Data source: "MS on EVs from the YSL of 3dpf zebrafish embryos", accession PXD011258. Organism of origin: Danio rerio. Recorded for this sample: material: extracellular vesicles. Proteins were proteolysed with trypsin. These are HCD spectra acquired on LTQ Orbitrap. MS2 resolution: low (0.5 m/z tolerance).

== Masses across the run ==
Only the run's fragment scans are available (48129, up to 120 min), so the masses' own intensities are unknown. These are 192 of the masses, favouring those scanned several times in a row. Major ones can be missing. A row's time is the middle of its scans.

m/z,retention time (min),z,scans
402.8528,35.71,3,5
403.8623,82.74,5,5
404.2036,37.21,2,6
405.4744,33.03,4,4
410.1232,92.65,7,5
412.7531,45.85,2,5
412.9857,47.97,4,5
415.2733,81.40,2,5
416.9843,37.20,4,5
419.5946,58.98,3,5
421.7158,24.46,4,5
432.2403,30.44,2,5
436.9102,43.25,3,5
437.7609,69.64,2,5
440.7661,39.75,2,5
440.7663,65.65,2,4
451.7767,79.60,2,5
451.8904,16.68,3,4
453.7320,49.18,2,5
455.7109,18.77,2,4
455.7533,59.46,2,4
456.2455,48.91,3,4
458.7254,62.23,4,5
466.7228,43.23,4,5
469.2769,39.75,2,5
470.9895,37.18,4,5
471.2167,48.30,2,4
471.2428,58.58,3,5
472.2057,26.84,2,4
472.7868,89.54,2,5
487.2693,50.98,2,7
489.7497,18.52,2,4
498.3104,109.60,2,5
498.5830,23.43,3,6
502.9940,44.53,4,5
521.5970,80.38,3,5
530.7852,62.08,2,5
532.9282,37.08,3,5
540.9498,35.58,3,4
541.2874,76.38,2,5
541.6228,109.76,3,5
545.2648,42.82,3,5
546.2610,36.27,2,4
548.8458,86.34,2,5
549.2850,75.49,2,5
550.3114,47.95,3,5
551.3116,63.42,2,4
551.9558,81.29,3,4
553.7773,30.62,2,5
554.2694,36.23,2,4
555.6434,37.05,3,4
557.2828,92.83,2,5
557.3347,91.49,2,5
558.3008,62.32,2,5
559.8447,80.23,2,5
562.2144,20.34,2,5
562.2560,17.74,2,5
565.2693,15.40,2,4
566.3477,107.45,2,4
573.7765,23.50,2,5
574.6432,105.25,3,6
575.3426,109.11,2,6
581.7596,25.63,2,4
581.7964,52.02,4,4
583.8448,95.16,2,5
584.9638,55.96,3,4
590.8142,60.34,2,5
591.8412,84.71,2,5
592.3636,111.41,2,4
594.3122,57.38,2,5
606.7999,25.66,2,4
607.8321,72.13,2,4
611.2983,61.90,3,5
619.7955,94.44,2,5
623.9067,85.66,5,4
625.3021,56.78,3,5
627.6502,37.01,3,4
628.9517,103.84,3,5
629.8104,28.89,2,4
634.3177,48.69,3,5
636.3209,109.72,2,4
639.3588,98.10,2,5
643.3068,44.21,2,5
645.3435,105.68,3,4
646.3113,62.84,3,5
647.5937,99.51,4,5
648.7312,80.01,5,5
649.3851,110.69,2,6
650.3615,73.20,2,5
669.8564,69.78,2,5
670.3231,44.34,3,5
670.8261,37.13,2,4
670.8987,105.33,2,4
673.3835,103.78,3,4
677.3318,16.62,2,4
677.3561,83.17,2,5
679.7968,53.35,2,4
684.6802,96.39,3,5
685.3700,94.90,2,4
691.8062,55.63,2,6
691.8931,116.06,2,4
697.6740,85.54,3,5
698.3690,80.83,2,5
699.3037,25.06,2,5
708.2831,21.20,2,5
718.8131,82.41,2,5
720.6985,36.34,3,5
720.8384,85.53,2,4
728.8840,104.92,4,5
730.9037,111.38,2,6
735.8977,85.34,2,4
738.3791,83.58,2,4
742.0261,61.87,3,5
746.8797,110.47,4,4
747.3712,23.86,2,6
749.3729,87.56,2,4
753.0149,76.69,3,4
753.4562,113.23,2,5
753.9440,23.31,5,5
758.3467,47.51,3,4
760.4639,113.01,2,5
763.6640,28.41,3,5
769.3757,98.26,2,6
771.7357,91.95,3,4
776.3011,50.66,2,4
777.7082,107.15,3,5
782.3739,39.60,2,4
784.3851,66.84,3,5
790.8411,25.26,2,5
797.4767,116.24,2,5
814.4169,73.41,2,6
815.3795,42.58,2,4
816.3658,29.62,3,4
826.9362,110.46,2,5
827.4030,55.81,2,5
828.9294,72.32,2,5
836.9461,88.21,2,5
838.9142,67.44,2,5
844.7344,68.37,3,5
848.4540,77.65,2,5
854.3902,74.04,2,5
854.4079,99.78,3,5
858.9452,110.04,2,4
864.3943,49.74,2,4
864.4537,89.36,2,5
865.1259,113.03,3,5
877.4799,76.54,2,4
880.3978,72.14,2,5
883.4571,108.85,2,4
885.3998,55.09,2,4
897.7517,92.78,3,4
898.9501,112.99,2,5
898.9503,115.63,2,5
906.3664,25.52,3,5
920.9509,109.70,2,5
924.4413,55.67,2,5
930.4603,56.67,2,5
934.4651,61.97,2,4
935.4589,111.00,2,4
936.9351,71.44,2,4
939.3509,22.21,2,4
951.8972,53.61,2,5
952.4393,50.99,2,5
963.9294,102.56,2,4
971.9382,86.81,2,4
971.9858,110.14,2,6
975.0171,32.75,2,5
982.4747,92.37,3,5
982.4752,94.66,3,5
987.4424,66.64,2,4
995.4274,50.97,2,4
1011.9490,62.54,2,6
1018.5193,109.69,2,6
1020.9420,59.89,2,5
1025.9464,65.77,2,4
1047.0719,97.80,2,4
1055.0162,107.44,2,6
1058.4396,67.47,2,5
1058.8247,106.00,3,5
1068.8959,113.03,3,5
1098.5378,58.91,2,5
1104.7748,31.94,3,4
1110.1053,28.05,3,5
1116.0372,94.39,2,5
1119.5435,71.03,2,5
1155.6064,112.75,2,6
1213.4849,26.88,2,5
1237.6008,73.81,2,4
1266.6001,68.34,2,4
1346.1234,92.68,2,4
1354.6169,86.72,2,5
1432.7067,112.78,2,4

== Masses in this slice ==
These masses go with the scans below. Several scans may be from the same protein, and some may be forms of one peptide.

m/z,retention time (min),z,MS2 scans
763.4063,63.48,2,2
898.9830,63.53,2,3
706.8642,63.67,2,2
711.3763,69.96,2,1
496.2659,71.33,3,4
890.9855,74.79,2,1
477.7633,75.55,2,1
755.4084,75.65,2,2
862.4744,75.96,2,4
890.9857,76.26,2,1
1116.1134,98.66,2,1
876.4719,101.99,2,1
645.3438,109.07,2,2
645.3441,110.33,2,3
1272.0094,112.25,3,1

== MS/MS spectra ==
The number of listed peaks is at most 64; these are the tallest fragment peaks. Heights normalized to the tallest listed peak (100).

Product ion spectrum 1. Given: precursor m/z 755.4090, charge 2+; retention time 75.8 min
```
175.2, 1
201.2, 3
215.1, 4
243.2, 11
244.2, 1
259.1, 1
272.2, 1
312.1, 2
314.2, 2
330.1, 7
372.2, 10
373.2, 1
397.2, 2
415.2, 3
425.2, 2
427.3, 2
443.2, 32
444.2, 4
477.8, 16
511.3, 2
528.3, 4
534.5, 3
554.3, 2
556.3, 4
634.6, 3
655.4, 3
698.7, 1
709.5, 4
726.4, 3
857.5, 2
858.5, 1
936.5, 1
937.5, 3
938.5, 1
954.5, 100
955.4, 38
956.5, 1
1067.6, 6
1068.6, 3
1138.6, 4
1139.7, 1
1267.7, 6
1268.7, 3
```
Fragment ions: 272.2 is y2 +PR, 554.3 is y5 +GPK, 655.4 is y6 +T, 726.4 is y7 +A, 954.5 is y9 +PM, 477.8 is y9^2, 1067.6 is y10 +I, 534.5 is y10^2, 1138.6 is y11 +A, 1267.7 is y12 +E, 634.6 is y12^2, 243.2 is b2 +IE, 372.2 is b3 +E, 443.2 is b4 +A, 556.3 is b5 +I, 709.5 is y7-17, 936.5 is y9-18, 937.5 is y9-17, 425.2 is b4-18, 215.1 is a2, 415.2 is a4, 528.3 is a5, 373.2 is b3 13C, 444.2 is b4 13C, 955.4 is y9 13C, 1068.6 is y10 13C, 1139.7 is y11 13C, 1268.7 is y12 13C
Matches:
* IEEAIPMATGPKPR, firm, 99%

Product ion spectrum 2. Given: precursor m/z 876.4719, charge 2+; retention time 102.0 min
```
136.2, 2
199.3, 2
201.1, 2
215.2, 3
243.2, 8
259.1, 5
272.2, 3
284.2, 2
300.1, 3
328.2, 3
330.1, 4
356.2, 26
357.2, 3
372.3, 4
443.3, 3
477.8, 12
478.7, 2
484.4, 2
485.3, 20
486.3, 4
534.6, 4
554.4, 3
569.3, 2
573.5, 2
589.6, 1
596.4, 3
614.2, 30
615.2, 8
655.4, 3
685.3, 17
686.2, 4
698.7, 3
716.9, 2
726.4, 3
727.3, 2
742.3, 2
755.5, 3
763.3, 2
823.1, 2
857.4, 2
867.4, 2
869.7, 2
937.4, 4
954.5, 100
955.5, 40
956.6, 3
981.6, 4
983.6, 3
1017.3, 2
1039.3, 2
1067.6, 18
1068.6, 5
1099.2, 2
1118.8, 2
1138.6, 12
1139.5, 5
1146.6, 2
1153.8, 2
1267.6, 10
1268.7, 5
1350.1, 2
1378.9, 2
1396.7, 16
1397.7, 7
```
Relative to scan 1, the neutral mass is about 242.13 Da heavier. The peaks in common include that scan's y5, y6, y7, y9, y9^2, y10, y11 and y12. Moved by the same mass, divided by the ion's charge: that scan's b2 to 485.3 (b4 here), b3 to 614.2 (b5 here), b4 to 685.3 (b6 here), y12^2 to 755.5 (y14^2 here).
Fragment ions: 272.2 is y2 +PR, 554.4 is y5 +GPK, 655.4 is y6 +T, 726.4 is y7 +A, 857.4 is y8 +M, 954.5 is y9 +P, 477.8 is y9^2, 1067.6 is y10 +I, 1138.6 is y11 +A, 1267.6 is y12 +E, 1396.7 is y13 +E, 755.5 is y14^2 +I, 243.2 is b2 +[Formyl]-TI, 356.2 is b3 +I, 485.3 is b4 +E, 614.2 is b5 +E, 685.3 is b6 +A, 937.4 is y9-17, 596.4 is b5-18, 215.2 is a2, 328.2 is a3, 357.2 is b3 13C, 486.3 is b4 13C, 615.2 is b5 13C, 686.2 is b6 13C, 955.5 is y9 13C, 1068.6 is y10 13C, 1139.5 is y11 13C, 1268.7 is y12 13C, 1397.7 is y13 13C
Matches:
* [Formyl]-TIIEEAIPMATGPKPR, fair, 75%
* T[Formyl]IIEEAIPMATGPKPR, speculative, 10%

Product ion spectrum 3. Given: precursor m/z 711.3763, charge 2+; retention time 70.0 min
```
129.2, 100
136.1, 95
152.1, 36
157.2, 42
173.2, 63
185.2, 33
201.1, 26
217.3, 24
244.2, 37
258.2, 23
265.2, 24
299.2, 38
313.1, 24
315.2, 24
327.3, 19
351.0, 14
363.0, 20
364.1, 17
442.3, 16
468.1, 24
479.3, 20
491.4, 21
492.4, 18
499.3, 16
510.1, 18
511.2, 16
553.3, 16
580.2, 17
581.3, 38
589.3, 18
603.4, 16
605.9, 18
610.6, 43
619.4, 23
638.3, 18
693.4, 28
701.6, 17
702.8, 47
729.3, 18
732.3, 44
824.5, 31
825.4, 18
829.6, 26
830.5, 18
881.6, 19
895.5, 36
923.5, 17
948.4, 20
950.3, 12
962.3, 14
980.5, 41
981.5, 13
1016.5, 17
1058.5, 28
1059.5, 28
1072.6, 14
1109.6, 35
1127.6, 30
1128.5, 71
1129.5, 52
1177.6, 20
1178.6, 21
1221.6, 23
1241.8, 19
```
Fragment ions: 244.2 is y2 +KP, 315.2 is y3 +A, 824.5 is y7, 923.5 is y8 +V, 980.5 is y9 +G, 1109.6 is y10 +E, 619.4 is y11^2 +Q, 185.2 is b2 +AL, 313.1 is b3 +Q, 442.3 is b4 +E, 499.3 is b5 +G, 1178.6 is b11, 589.3 is y5-17, 581.3 is b6-17, 157.2 is a2, 702.8 is parent-18^2, 136.1 is imm. Y, 825.4 is y7 13C, 981.5 is y9 13C
Matches:
* ALQEGVAFQYAKP, firm, 99%

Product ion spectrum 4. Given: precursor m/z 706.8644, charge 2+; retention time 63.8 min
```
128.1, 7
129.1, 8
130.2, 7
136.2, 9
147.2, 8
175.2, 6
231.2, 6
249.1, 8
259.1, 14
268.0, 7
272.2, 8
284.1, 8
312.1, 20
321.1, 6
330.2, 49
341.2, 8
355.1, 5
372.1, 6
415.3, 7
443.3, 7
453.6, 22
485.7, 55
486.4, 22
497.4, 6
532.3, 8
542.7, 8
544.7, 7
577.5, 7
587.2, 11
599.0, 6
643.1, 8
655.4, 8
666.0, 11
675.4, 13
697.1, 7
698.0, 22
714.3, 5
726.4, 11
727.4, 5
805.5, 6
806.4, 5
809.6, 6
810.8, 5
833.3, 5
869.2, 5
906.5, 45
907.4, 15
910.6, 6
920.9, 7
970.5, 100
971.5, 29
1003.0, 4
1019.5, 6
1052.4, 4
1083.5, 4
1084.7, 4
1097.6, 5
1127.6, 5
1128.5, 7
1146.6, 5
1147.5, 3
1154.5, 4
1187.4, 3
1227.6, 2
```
Relative to scan 1, the neutral mass is about 97.09 Da lighter. Recurring here: scan 1's y2, y6 and y7. Shifted by that mass, divided by the ion's charge: that scan's y10 to 970.5 (y9 here), y10^2 to 485.7 (y9^2 here).
Fragment ions: 175.2 is y1 +R, 272.2 is y2 +P, 497.4 is y4 +PK, 655.4 is y6 +TG, 726.4 is y7 +A, 970.5 is y9 +PM[Oxidation], 485.7 is y9^2, 1083.5 is y10 +I, 542.7 is y10^2, 259.1 is b2 +EE, 330.2 is b3 +A, 443.3 is b4 +I, 312.1 is b3-18, 231.2 is a2, 415.3 is a4, 698.0 is parent-18^2, 727.4 is y7 13C, 971.5 is y9 13C
Matches:
* EEAIPM[Oxidation]ATGPKPR, firm, 98%

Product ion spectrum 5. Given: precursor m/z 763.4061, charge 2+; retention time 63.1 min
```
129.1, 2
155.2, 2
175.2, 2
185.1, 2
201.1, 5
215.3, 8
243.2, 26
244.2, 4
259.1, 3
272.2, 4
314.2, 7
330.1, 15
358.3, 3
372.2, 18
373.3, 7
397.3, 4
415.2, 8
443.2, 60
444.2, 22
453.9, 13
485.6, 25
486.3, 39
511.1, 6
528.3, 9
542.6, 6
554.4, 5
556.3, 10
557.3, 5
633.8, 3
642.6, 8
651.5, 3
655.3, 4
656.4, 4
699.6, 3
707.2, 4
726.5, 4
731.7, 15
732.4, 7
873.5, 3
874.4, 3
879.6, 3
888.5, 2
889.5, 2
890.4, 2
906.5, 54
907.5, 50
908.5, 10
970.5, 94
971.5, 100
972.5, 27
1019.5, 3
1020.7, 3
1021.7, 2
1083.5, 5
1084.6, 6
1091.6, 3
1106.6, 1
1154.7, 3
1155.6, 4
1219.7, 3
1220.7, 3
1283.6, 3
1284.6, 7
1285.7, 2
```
Compared with scan 1, the neutral mass is about 15.99 Da heavier. Recurring here: that scan's b2, b3, b4, b5, y2, y5, y6 and y7. Moved by the same mass, divided by the ion's charge: scan 1's y9 to 970.5, y9^2 to 485.6, y10 to 1083.5, y11 to 1154.7, y12 to 1283.6.
Fragment ions: 175.2 is y1 +R, 272.2 is y2 +P, 554.4 is y5 +GPK, 655.3 is y6 +T, 726.5 is y7 +A, 873.5 is y8 +M[Oxidation], 970.5 is y9 +P, 485.6 is y9^2, 1083.5 is y10 +I, 1154.7 is y11 +A, 1283.6 is y12 +E, 642.6 is y12^2, 243.2 is b2 +IE, 372.2 is b3 +E, 443.2 is b4 +A, 556.3 is b5 +I, 972.5 is b9, 215.3 is a2, 415.2 is a4, 528.3 is a5, 444.2 is b4 13C, 557.3 is b5 13C
Matches:
* IEEAIPM[Oxidation]ATGPKPR, firm, 99%

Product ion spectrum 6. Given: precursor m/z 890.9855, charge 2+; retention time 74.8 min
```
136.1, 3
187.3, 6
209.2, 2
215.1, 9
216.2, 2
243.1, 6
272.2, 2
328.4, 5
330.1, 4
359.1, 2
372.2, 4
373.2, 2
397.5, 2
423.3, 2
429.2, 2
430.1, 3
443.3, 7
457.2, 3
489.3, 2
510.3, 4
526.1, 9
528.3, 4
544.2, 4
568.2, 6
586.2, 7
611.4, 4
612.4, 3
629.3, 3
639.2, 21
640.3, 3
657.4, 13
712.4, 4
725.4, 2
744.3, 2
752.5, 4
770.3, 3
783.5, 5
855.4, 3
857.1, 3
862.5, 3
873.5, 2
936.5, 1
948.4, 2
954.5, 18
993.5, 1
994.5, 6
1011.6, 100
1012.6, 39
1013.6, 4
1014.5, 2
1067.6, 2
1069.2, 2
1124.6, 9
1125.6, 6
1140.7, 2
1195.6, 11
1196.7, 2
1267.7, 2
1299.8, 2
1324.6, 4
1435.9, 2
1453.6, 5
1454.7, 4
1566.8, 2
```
Fragment ions: 272.2 is y2 +PR, 611.4 is y5 +GPK[Carbamidomethyl], 712.4 is y6 +T, 783.5 is y7 +A, 1011.6 is y9 +PM, 1124.6 is y10 +I, 1195.6 is y11 +A, 1453.6 is y13 +EE, 1566.8 is y14 +I, 215.1 is b2 +TI, 586.2 is b5 +IEE, 657.4 is b6 +A, 770.3 is b7 +I, 993.5 is y9-18, 994.5 is y9-17, 568.2 is b5-18, 639.2 is b6-18, 752.5 is b7-18, 187.3 is a2, 629.3 is a6, 1012.6 is y9 13C, 1125.6 is y10 13C, 1196.7 is y11 13C, 1454.7 is y13 13C
Matches:
* TIIEEAIPMATGPK[Carbamidomethyl]PR, fair, 70%

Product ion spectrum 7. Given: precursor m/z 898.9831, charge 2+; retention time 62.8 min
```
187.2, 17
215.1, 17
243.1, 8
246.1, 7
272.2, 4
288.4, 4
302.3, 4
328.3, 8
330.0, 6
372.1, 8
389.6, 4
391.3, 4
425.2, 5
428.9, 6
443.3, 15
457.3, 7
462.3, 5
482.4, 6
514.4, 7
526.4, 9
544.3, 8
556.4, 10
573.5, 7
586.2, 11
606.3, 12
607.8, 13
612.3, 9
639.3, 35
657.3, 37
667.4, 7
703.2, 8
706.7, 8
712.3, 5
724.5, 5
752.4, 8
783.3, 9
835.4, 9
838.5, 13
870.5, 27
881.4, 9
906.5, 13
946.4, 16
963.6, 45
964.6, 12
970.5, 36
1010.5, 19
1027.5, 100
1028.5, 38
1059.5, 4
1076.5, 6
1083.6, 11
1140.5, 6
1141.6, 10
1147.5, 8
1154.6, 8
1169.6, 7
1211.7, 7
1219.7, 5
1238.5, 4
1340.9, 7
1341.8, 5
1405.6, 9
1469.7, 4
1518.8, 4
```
Fragment ions: 272.2 is y2 +PR, 712.3 is y6, 783.3 is y7 +A, 1027.5 is y9 +PM[Oxidation], 514.4 is y9^2, 1140.5 is y10 +I, 1211.7 is y11 +A, 606.3 is y11^2, 1469.7 is y13 +EE, 215.1 is b2 +TI, 328.3 is b3 +I, 586.2 is b5 +EE, 657.3 is b6 +A, 1010.5 is y9-17, 639.3 is b6-18, 752.4 is b7-18, 187.2 is a2, 1028.5 is y9 13C
Matches:
* TIIEEAIPM[Oxidation]ATGPK[Carbamidomethyl]PR, fair, 65%

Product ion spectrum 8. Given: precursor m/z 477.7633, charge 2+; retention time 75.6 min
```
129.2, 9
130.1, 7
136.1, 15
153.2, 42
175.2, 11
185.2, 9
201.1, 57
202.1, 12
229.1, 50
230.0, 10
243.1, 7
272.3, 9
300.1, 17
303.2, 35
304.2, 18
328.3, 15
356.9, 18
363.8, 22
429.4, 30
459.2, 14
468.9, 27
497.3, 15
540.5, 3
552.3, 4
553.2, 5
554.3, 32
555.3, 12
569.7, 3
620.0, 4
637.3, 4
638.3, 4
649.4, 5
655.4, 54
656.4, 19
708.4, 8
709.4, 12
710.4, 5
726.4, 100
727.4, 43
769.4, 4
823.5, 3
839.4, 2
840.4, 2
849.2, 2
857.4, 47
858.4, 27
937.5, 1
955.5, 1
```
Relative to scan 1, the neutral mass is about 555.29 Da lighter. The peaks in common include that scan's y2, y5, y6 and y7.
Fragment ions: 175.2 is y1 +R, 272.3 is y2 +P, 497.3 is y4 +PK, 554.3 is y5 +G, 655.4 is y6 +T, 328.3 is y6^2, 726.4 is y7 +A, 363.8 is y7^2, 857.4 is y8 +M, 429.4 is y8^2, 229.1 is b2 +PM, 300.1 is b3 +A, 637.3 is y6-18, 708.4 is y7-18, 709.4 is y7-17, 839.4 is y8-18, 201.1 is a2, 468.9 is parent-18^2, 656.4 is y6 13C, 710.4 is y7-17 13C, 727.4 is y7 13C, 858.4 is y8 13C
Matches:
* PMATGPKPR, firm, 99%

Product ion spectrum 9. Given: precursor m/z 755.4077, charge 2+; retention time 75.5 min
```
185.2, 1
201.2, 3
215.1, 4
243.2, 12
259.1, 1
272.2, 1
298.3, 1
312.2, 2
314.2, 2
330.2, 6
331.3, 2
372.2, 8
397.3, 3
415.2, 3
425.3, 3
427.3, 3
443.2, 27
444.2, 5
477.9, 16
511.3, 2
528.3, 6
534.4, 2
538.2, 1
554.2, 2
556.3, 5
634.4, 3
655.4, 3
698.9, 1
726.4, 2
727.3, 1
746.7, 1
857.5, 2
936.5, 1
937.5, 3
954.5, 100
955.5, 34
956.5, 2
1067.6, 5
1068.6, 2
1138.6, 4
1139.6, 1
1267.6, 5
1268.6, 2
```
Same precursor as scan 1 and at about the same time. Shared peaks include that scan's y7, y9, y9^2, y10, y10^2, y11, y12 and y12^2.
Fragment ions: 272.2 is y2 +PR, 554.2 is y5 +GPK, 655.4 is y6 +T, 726.4 is y7 +A, 857.5 is y8 +M, 954.5 is y9 +P, 477.9 is y9^2, 1067.6 is y10 +I, 534.4 is y10^2, 1138.6 is y11 +A, 1267.6 is y12 +E, 634.4 is y12^2, 243.2 is b2 +IE, 372.2 is b3 +E, 443.2 is b4 +A, 556.3 is b5 +I, 956.5 is b9, 936.5 is y9-18, 937.5 is y9-17, 425.3 is b4-18, 538.2 is b5-18, 215.1 is a2, 415.2 is a4, 528.3 is a5, 444.2 is b4 13C, 727.3 is y7 13C, 955.5 is y9 13C, 1068.6 is y10 13C, 1139.6 is y11 13C, 1268.6 is y12 13C
Matches:
* IEEAIPMATGPKPR, firm, 99%

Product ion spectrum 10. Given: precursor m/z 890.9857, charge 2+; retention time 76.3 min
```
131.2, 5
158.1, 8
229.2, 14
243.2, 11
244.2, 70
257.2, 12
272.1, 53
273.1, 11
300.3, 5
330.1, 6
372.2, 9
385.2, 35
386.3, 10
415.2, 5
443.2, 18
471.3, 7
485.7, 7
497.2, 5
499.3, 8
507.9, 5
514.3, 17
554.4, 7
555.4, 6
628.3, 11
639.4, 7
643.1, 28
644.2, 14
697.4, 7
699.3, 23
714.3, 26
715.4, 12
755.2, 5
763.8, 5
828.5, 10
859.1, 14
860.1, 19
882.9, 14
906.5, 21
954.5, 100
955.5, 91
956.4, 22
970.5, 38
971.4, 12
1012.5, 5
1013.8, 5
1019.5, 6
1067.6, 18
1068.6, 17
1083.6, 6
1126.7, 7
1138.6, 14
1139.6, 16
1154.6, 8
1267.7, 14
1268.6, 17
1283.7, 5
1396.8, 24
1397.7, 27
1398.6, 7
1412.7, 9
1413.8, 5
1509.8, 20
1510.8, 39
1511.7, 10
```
Against scan 1, this peptide measures about 271.15 Da heavier. Shared peaks include that scan's y5, y9, y10, y11 and y12. Moved by the same mass: scan 1's b2 to 514.3 (b4 here), b3 to 643.1 (b5 here), b4 to 714.3 (b6 here).
Fragment ions: 497.2 is y4, 554.4 is y5 +G, 954.5 is y9, 1067.6 is y10 +I, 1138.6 is y11 +A, 1267.7 is y12 +E, 1396.8 is y13 +E, 699.3 is y13^2, 385.2 is b3 +[Carbamidomethyl]-TII, 514.3 is b4 +E, 643.1 is b5 +E, 714.3 is b6 +A, 1126.7 is b10, 158.1 is y1-17, 697.4 is b6-17, 906.5 is b8-18, 131.2 is a1, 244.2 is a2, 272.1 is y2 or b2, 1509.8 is y14 or b14, 386.3 is b3 13C, 644.2 is b5 13C, 715.4 is b6 13C
Matches:
* [Carbamidomethyl]-TIIEEAIPMATGPKPR, fair, 70%

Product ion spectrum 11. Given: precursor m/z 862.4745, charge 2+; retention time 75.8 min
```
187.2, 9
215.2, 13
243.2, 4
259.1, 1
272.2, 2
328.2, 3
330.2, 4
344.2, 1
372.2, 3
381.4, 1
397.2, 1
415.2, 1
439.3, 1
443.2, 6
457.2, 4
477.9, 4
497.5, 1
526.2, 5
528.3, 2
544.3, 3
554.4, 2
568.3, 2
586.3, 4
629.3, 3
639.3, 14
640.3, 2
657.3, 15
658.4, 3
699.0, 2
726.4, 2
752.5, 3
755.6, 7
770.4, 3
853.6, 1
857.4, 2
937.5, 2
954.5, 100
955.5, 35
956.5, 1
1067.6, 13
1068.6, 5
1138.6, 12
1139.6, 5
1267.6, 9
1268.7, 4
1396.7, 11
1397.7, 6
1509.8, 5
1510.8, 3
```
Against scan 1, this peptide measures about 214.13 Da heavier. Shared peaks include scan 1's y2, y5, y7, y9, y9^2, y10, y11 and y12. Shifted by that mass: that scan's b2 to 457.2 (b4 here), b3 to 586.3 (b5 here), b4 to 657.3 (b6 here), b5 to 770.4 (b7 here).
Fragment ions: 272.2 is y2 +PR, 554.4 is y5 +GPK, 726.4 is y7 +AT, 857.4 is y8 +M, 954.5 is y9 +P, 477.9 is y9^2, 1067.6 is y10 +I, 1138.6 is y11 +A, 1267.6 is y12 +E, 1396.7 is y13 +E, 699.0 is y13^2, 1509.8 is y14 +I, 755.6 is y14^2, 215.2 is b2 +TI, 328.2 is b3 +I, 457.2 is b4 +E, 586.3 is b5 +E, 657.3 is b6 +A, 770.4 is b7 +I, 937.5 is y9-17, 439.3 is b4-18, 568.3 is b5-18, 639.3 is b6-18, 752.5 is b7-18, 187.2 is a2, 629.3 is a6, 658.4 is b6 13C, 955.5 is y9 13C, 1068.6 is y10 13C, 1139.6 is y11 13C, 1268.7 is y12 13C, 1397.7 is y13 13C, 1510.8 is y14 13C
Matches:
* TIIEEAIPMATGPKPR, firm, 99%

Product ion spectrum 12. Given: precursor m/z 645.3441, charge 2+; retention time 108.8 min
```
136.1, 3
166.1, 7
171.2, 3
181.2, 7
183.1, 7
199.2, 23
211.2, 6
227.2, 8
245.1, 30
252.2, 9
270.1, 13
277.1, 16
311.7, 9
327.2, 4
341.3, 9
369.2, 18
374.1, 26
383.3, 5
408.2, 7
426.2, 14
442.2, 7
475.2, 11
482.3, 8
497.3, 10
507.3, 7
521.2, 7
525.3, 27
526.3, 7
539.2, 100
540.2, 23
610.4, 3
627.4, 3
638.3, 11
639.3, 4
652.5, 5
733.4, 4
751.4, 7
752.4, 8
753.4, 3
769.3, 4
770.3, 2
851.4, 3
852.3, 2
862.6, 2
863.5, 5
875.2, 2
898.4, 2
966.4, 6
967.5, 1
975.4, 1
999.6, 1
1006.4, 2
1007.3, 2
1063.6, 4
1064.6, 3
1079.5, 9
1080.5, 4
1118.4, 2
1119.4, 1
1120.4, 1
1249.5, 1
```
Fragment ions: 166.1 is y1 +F, 442.2 is y3 +M[Oxidation]E, 539.2 is y4 +P, 638.3 is y5 +V, 966.4 is y9, 1063.6 is y10 +P, 227.2 is b2 +IL, 652.5 is b7, 751.4 is b8 +V, 277.1 is y2-18, 521.2 is y4-18, 408.2 is b4-17, 733.4 is b8-18, 199.2 is a2, 540.2 is y4 13C, 639.3 is y5 13C, 1064.6 is y10 13C
Matches:
* ILPTAVGVPM[Oxidation]EF, good, 95%

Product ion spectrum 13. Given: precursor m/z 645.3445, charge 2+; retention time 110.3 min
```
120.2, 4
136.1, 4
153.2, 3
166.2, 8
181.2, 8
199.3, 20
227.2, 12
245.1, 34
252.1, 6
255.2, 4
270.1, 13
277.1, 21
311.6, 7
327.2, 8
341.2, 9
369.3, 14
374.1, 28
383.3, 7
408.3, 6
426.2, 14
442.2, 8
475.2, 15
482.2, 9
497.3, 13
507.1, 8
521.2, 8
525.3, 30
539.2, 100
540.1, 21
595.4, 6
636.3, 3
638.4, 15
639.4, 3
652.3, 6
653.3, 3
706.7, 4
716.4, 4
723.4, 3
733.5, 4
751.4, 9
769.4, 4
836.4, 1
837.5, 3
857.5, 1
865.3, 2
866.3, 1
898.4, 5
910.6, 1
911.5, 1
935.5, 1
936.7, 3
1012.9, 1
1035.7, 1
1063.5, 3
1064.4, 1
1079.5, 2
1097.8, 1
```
Same precursor as scan 12, but 2 min later. Shared peaks include scan 12's b2, b7, b8, y1, y3, y4, y5 and y10.
Fragment ions: 166.2 is y1 +F, 442.2 is y3 +M[Oxidation]E, 539.2 is y4 +P, 638.4 is y5 +V, 1063.5 is y10, 227.2 is b2 +IL, 595.4 is b6, 652.3 is b7 +G, 751.4 is b8 +V, 277.1 is y2-18, 521.2 is y4-18, 733.5 is b8-18, 199.3 is a2, 636.3 is parent-18^2, 120.2 is imm. F, 540.1 is y4 13C, 639.4 is y5 13C, 653.3 is b7 13C, 1064.4 is y10 13C
Matches:
* ILPTAVGVPM[Oxidation]EF, good, 95%

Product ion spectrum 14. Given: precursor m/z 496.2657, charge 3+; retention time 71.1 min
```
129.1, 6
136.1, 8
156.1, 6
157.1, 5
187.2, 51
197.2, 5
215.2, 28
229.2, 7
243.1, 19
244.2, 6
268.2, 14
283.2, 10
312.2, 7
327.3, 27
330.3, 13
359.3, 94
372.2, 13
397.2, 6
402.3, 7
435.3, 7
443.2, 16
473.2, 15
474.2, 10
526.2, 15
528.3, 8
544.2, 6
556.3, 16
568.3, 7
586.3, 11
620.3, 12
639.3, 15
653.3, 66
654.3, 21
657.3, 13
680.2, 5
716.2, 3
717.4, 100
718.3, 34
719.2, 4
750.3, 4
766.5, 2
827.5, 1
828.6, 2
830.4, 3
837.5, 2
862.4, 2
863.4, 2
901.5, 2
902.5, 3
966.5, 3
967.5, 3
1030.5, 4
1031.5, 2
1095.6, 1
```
Compared with scan 11, the neutral mass is about 237.16 Da lighter. Recurring here: that scan's b2, b5 and b6. Moved by the same mass, divided by the ion's charge: that scan's y8 to 620.3 (y6 here), y9 to 717.4 (y7 here), y9^2 to 359.3 (y7^2 here), y10 to 830.4 (y8 here), y11 to 901.5 (y9 here).
Fragment ions: 402.3 is y4, 473.2 is y5 +A, 620.3 is y6 +M[Oxidation], 717.4 is y7 +P, 359.3 is y7^2, 830.4 is y8 +I, 901.5 is y9 +A, 1030.5 is y10 +E, 215.2 is b2 +TI, 586.3 is b5 +IEE, 657.3 is b6 +A, 129.1 is y1-18, 283.2 is y3-18, 197.2 is b2-18, 568.3 is b5-18, 639.3 is b6-18, 187.2 is a2, 718.3 is y7 13C, 1031.5 is y10 13C
Matches:
* TIIEEAIPM[Oxidation]ATGPK, firm, 98%

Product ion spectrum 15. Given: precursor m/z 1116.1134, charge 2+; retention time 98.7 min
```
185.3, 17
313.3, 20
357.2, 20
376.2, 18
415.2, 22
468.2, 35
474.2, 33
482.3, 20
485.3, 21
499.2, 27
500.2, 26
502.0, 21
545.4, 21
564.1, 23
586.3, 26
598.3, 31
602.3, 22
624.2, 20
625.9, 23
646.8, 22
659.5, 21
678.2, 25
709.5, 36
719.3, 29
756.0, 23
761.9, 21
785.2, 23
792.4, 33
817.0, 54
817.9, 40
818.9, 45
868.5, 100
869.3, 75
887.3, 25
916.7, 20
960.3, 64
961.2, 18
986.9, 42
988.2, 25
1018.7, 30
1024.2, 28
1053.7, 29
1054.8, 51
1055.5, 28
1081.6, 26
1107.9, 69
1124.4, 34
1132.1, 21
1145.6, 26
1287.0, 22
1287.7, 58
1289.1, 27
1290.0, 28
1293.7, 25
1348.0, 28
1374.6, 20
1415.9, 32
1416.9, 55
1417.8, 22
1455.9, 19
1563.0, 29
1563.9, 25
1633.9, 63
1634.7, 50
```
Compared with scan 3, the neutral mass is about 809.47 Da heavier. Shared peaks include scan 3's b2, b3 and b5. Shifted by that mass, divided by the ion's charge: that scan's y2 to 1053.7 (y9 here), y3 to 1124.4 (y10 here), y7 to 1633.9 (y14 here), y11^2 to 1024.2 (y18^2 here).
Fragment ions: 474.2 is y4, 545.4 is y5 +A, 868.5 is y8 +PLL, 1053.7 is y9 +K[Carbamidomethyl], 1124.4 is y10 +A, 1287.7 is y11 +Y, 1415.9 is y12 +Q, 1563.0 is y13 +F, 1633.9 is y14 +A, 960.3 is y17^2 +EGV, 1024.2 is y18^2 +Q, 185.3 is b2 +AL, 313.3 is b3 +Q, 499.2 is b5 +EG, 598.3 is b6 +V, 482.3 is b5-17, 1563.9 is y13 13C, 1634.7 is y14 13C
Matches:
* ALQEGVAFQYAK[Carbamidomethyl]PLLAAEVR, good, 90%

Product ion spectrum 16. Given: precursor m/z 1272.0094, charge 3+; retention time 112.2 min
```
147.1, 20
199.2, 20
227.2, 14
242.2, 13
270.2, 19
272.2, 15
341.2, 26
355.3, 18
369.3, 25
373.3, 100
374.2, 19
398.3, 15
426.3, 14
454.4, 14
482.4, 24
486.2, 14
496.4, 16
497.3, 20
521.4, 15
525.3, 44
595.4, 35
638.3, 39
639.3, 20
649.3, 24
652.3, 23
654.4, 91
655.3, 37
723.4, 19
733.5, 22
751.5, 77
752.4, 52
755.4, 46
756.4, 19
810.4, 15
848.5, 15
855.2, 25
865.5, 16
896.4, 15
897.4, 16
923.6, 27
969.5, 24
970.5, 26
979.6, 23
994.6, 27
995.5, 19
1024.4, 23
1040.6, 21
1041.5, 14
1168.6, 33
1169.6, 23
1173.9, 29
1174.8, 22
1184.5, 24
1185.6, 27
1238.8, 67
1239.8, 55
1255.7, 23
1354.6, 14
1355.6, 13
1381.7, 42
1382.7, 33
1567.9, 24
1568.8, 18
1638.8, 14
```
Compared with scan 13, the neutral mass is about 2524.33 Da heavier. Shared peaks include that scan's b2, b6, b7 and b8.
Fragment ions: 147.1 is y1 +K, 373.3 is y3 +PE, 486.2 is y4 +L, 654.4 is y6 +PA, 755.4 is y7 +T, 969.5 is y9 +TI, 1040.6 is y10 +A, 1168.6 is y11 +Q, 1381.7 is y13 +NV, 1567.9 is y15 +SV, 1638.8 is y16 +A, 227.2 is b2 +IL, 496.4 is b5 +PTA, 595.4 is b6 +V, 652.3 is b7 +G, 751.5 is b8 +V, 848.5 is b9 +P, 979.6 is b10 +M, 1255.7 is b12 +EF, 355.3 is y3-18, 733.5 is b8-18, 199.2 is a2, 723.4 is a8, 374.2 is y3 13C, 655.3 is y6 13C, 756.4 is y7 13C, 1041.5 is y10 13C, 1169.6 is y11 13C, 1382.7 is y13 13C, 1568.8 is y15 13C
Matches:
* ILPTAVGVPMEFSWYTAAVAAASVNVQATITPALPEK, firm, 99%

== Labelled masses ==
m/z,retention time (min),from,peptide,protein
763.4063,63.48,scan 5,IEEAIPM[Oxidation]ATGPKPR,vtg1
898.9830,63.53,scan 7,TIIEEAIPM[Oxidation]ATGPK[Carbamidomethyl]PR (uncertain),"vtg1, if the peptide is right"
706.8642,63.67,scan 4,EEAIPM[Oxidation]ATGPKPR,vtg1
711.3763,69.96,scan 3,ALQEGVAFQYAKP,vtg1
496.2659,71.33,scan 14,TIIEEAIPM[Oxidation]ATGPK,vtg1
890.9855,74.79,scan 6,TIIEEAIPMATGPK[Carbamidomethyl]PR (uncertain),"vtg1, if the peptide is right"
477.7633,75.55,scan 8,PMATGPKPR,vtg1
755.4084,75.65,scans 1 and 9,IEEAIPMATGPKPR,vtg1
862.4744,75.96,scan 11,TIIEEAIPMATGPKPR,vtg1
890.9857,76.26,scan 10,[Carbamidomethyl]-TIIEEAIPMATGPKPR (uncertain),"vtg1, if the peptide is right"
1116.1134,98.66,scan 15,ALQEGVAFQYAK[Carbamidomethyl]PLLAAEVR,vtg1
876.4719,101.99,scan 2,[Formyl]-TIIEEAIPMATGPKPR (site uncertain),vtg1
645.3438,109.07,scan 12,ILPTAVGVPM[Oxidation]EF,vtg1
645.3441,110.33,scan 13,ILPTAVGVPM[Oxidation]EF,vtg1
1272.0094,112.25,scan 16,ILPTAVGVPMEFSWYTAAVAAASVNVQATITPALPEK,vtg1

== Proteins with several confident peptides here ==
- Scans 1, 2, 3, 4, 5, 8, 9, 11, 12, 13, 14, 15 and 16: 9 peptides of Vitellogenin 1 (vtg1, Q1LWN2). These scans cover residues 746-761, 770-789 and 791-827 of its 1362 residues. Scans 6, 7 and 10 may belong here too.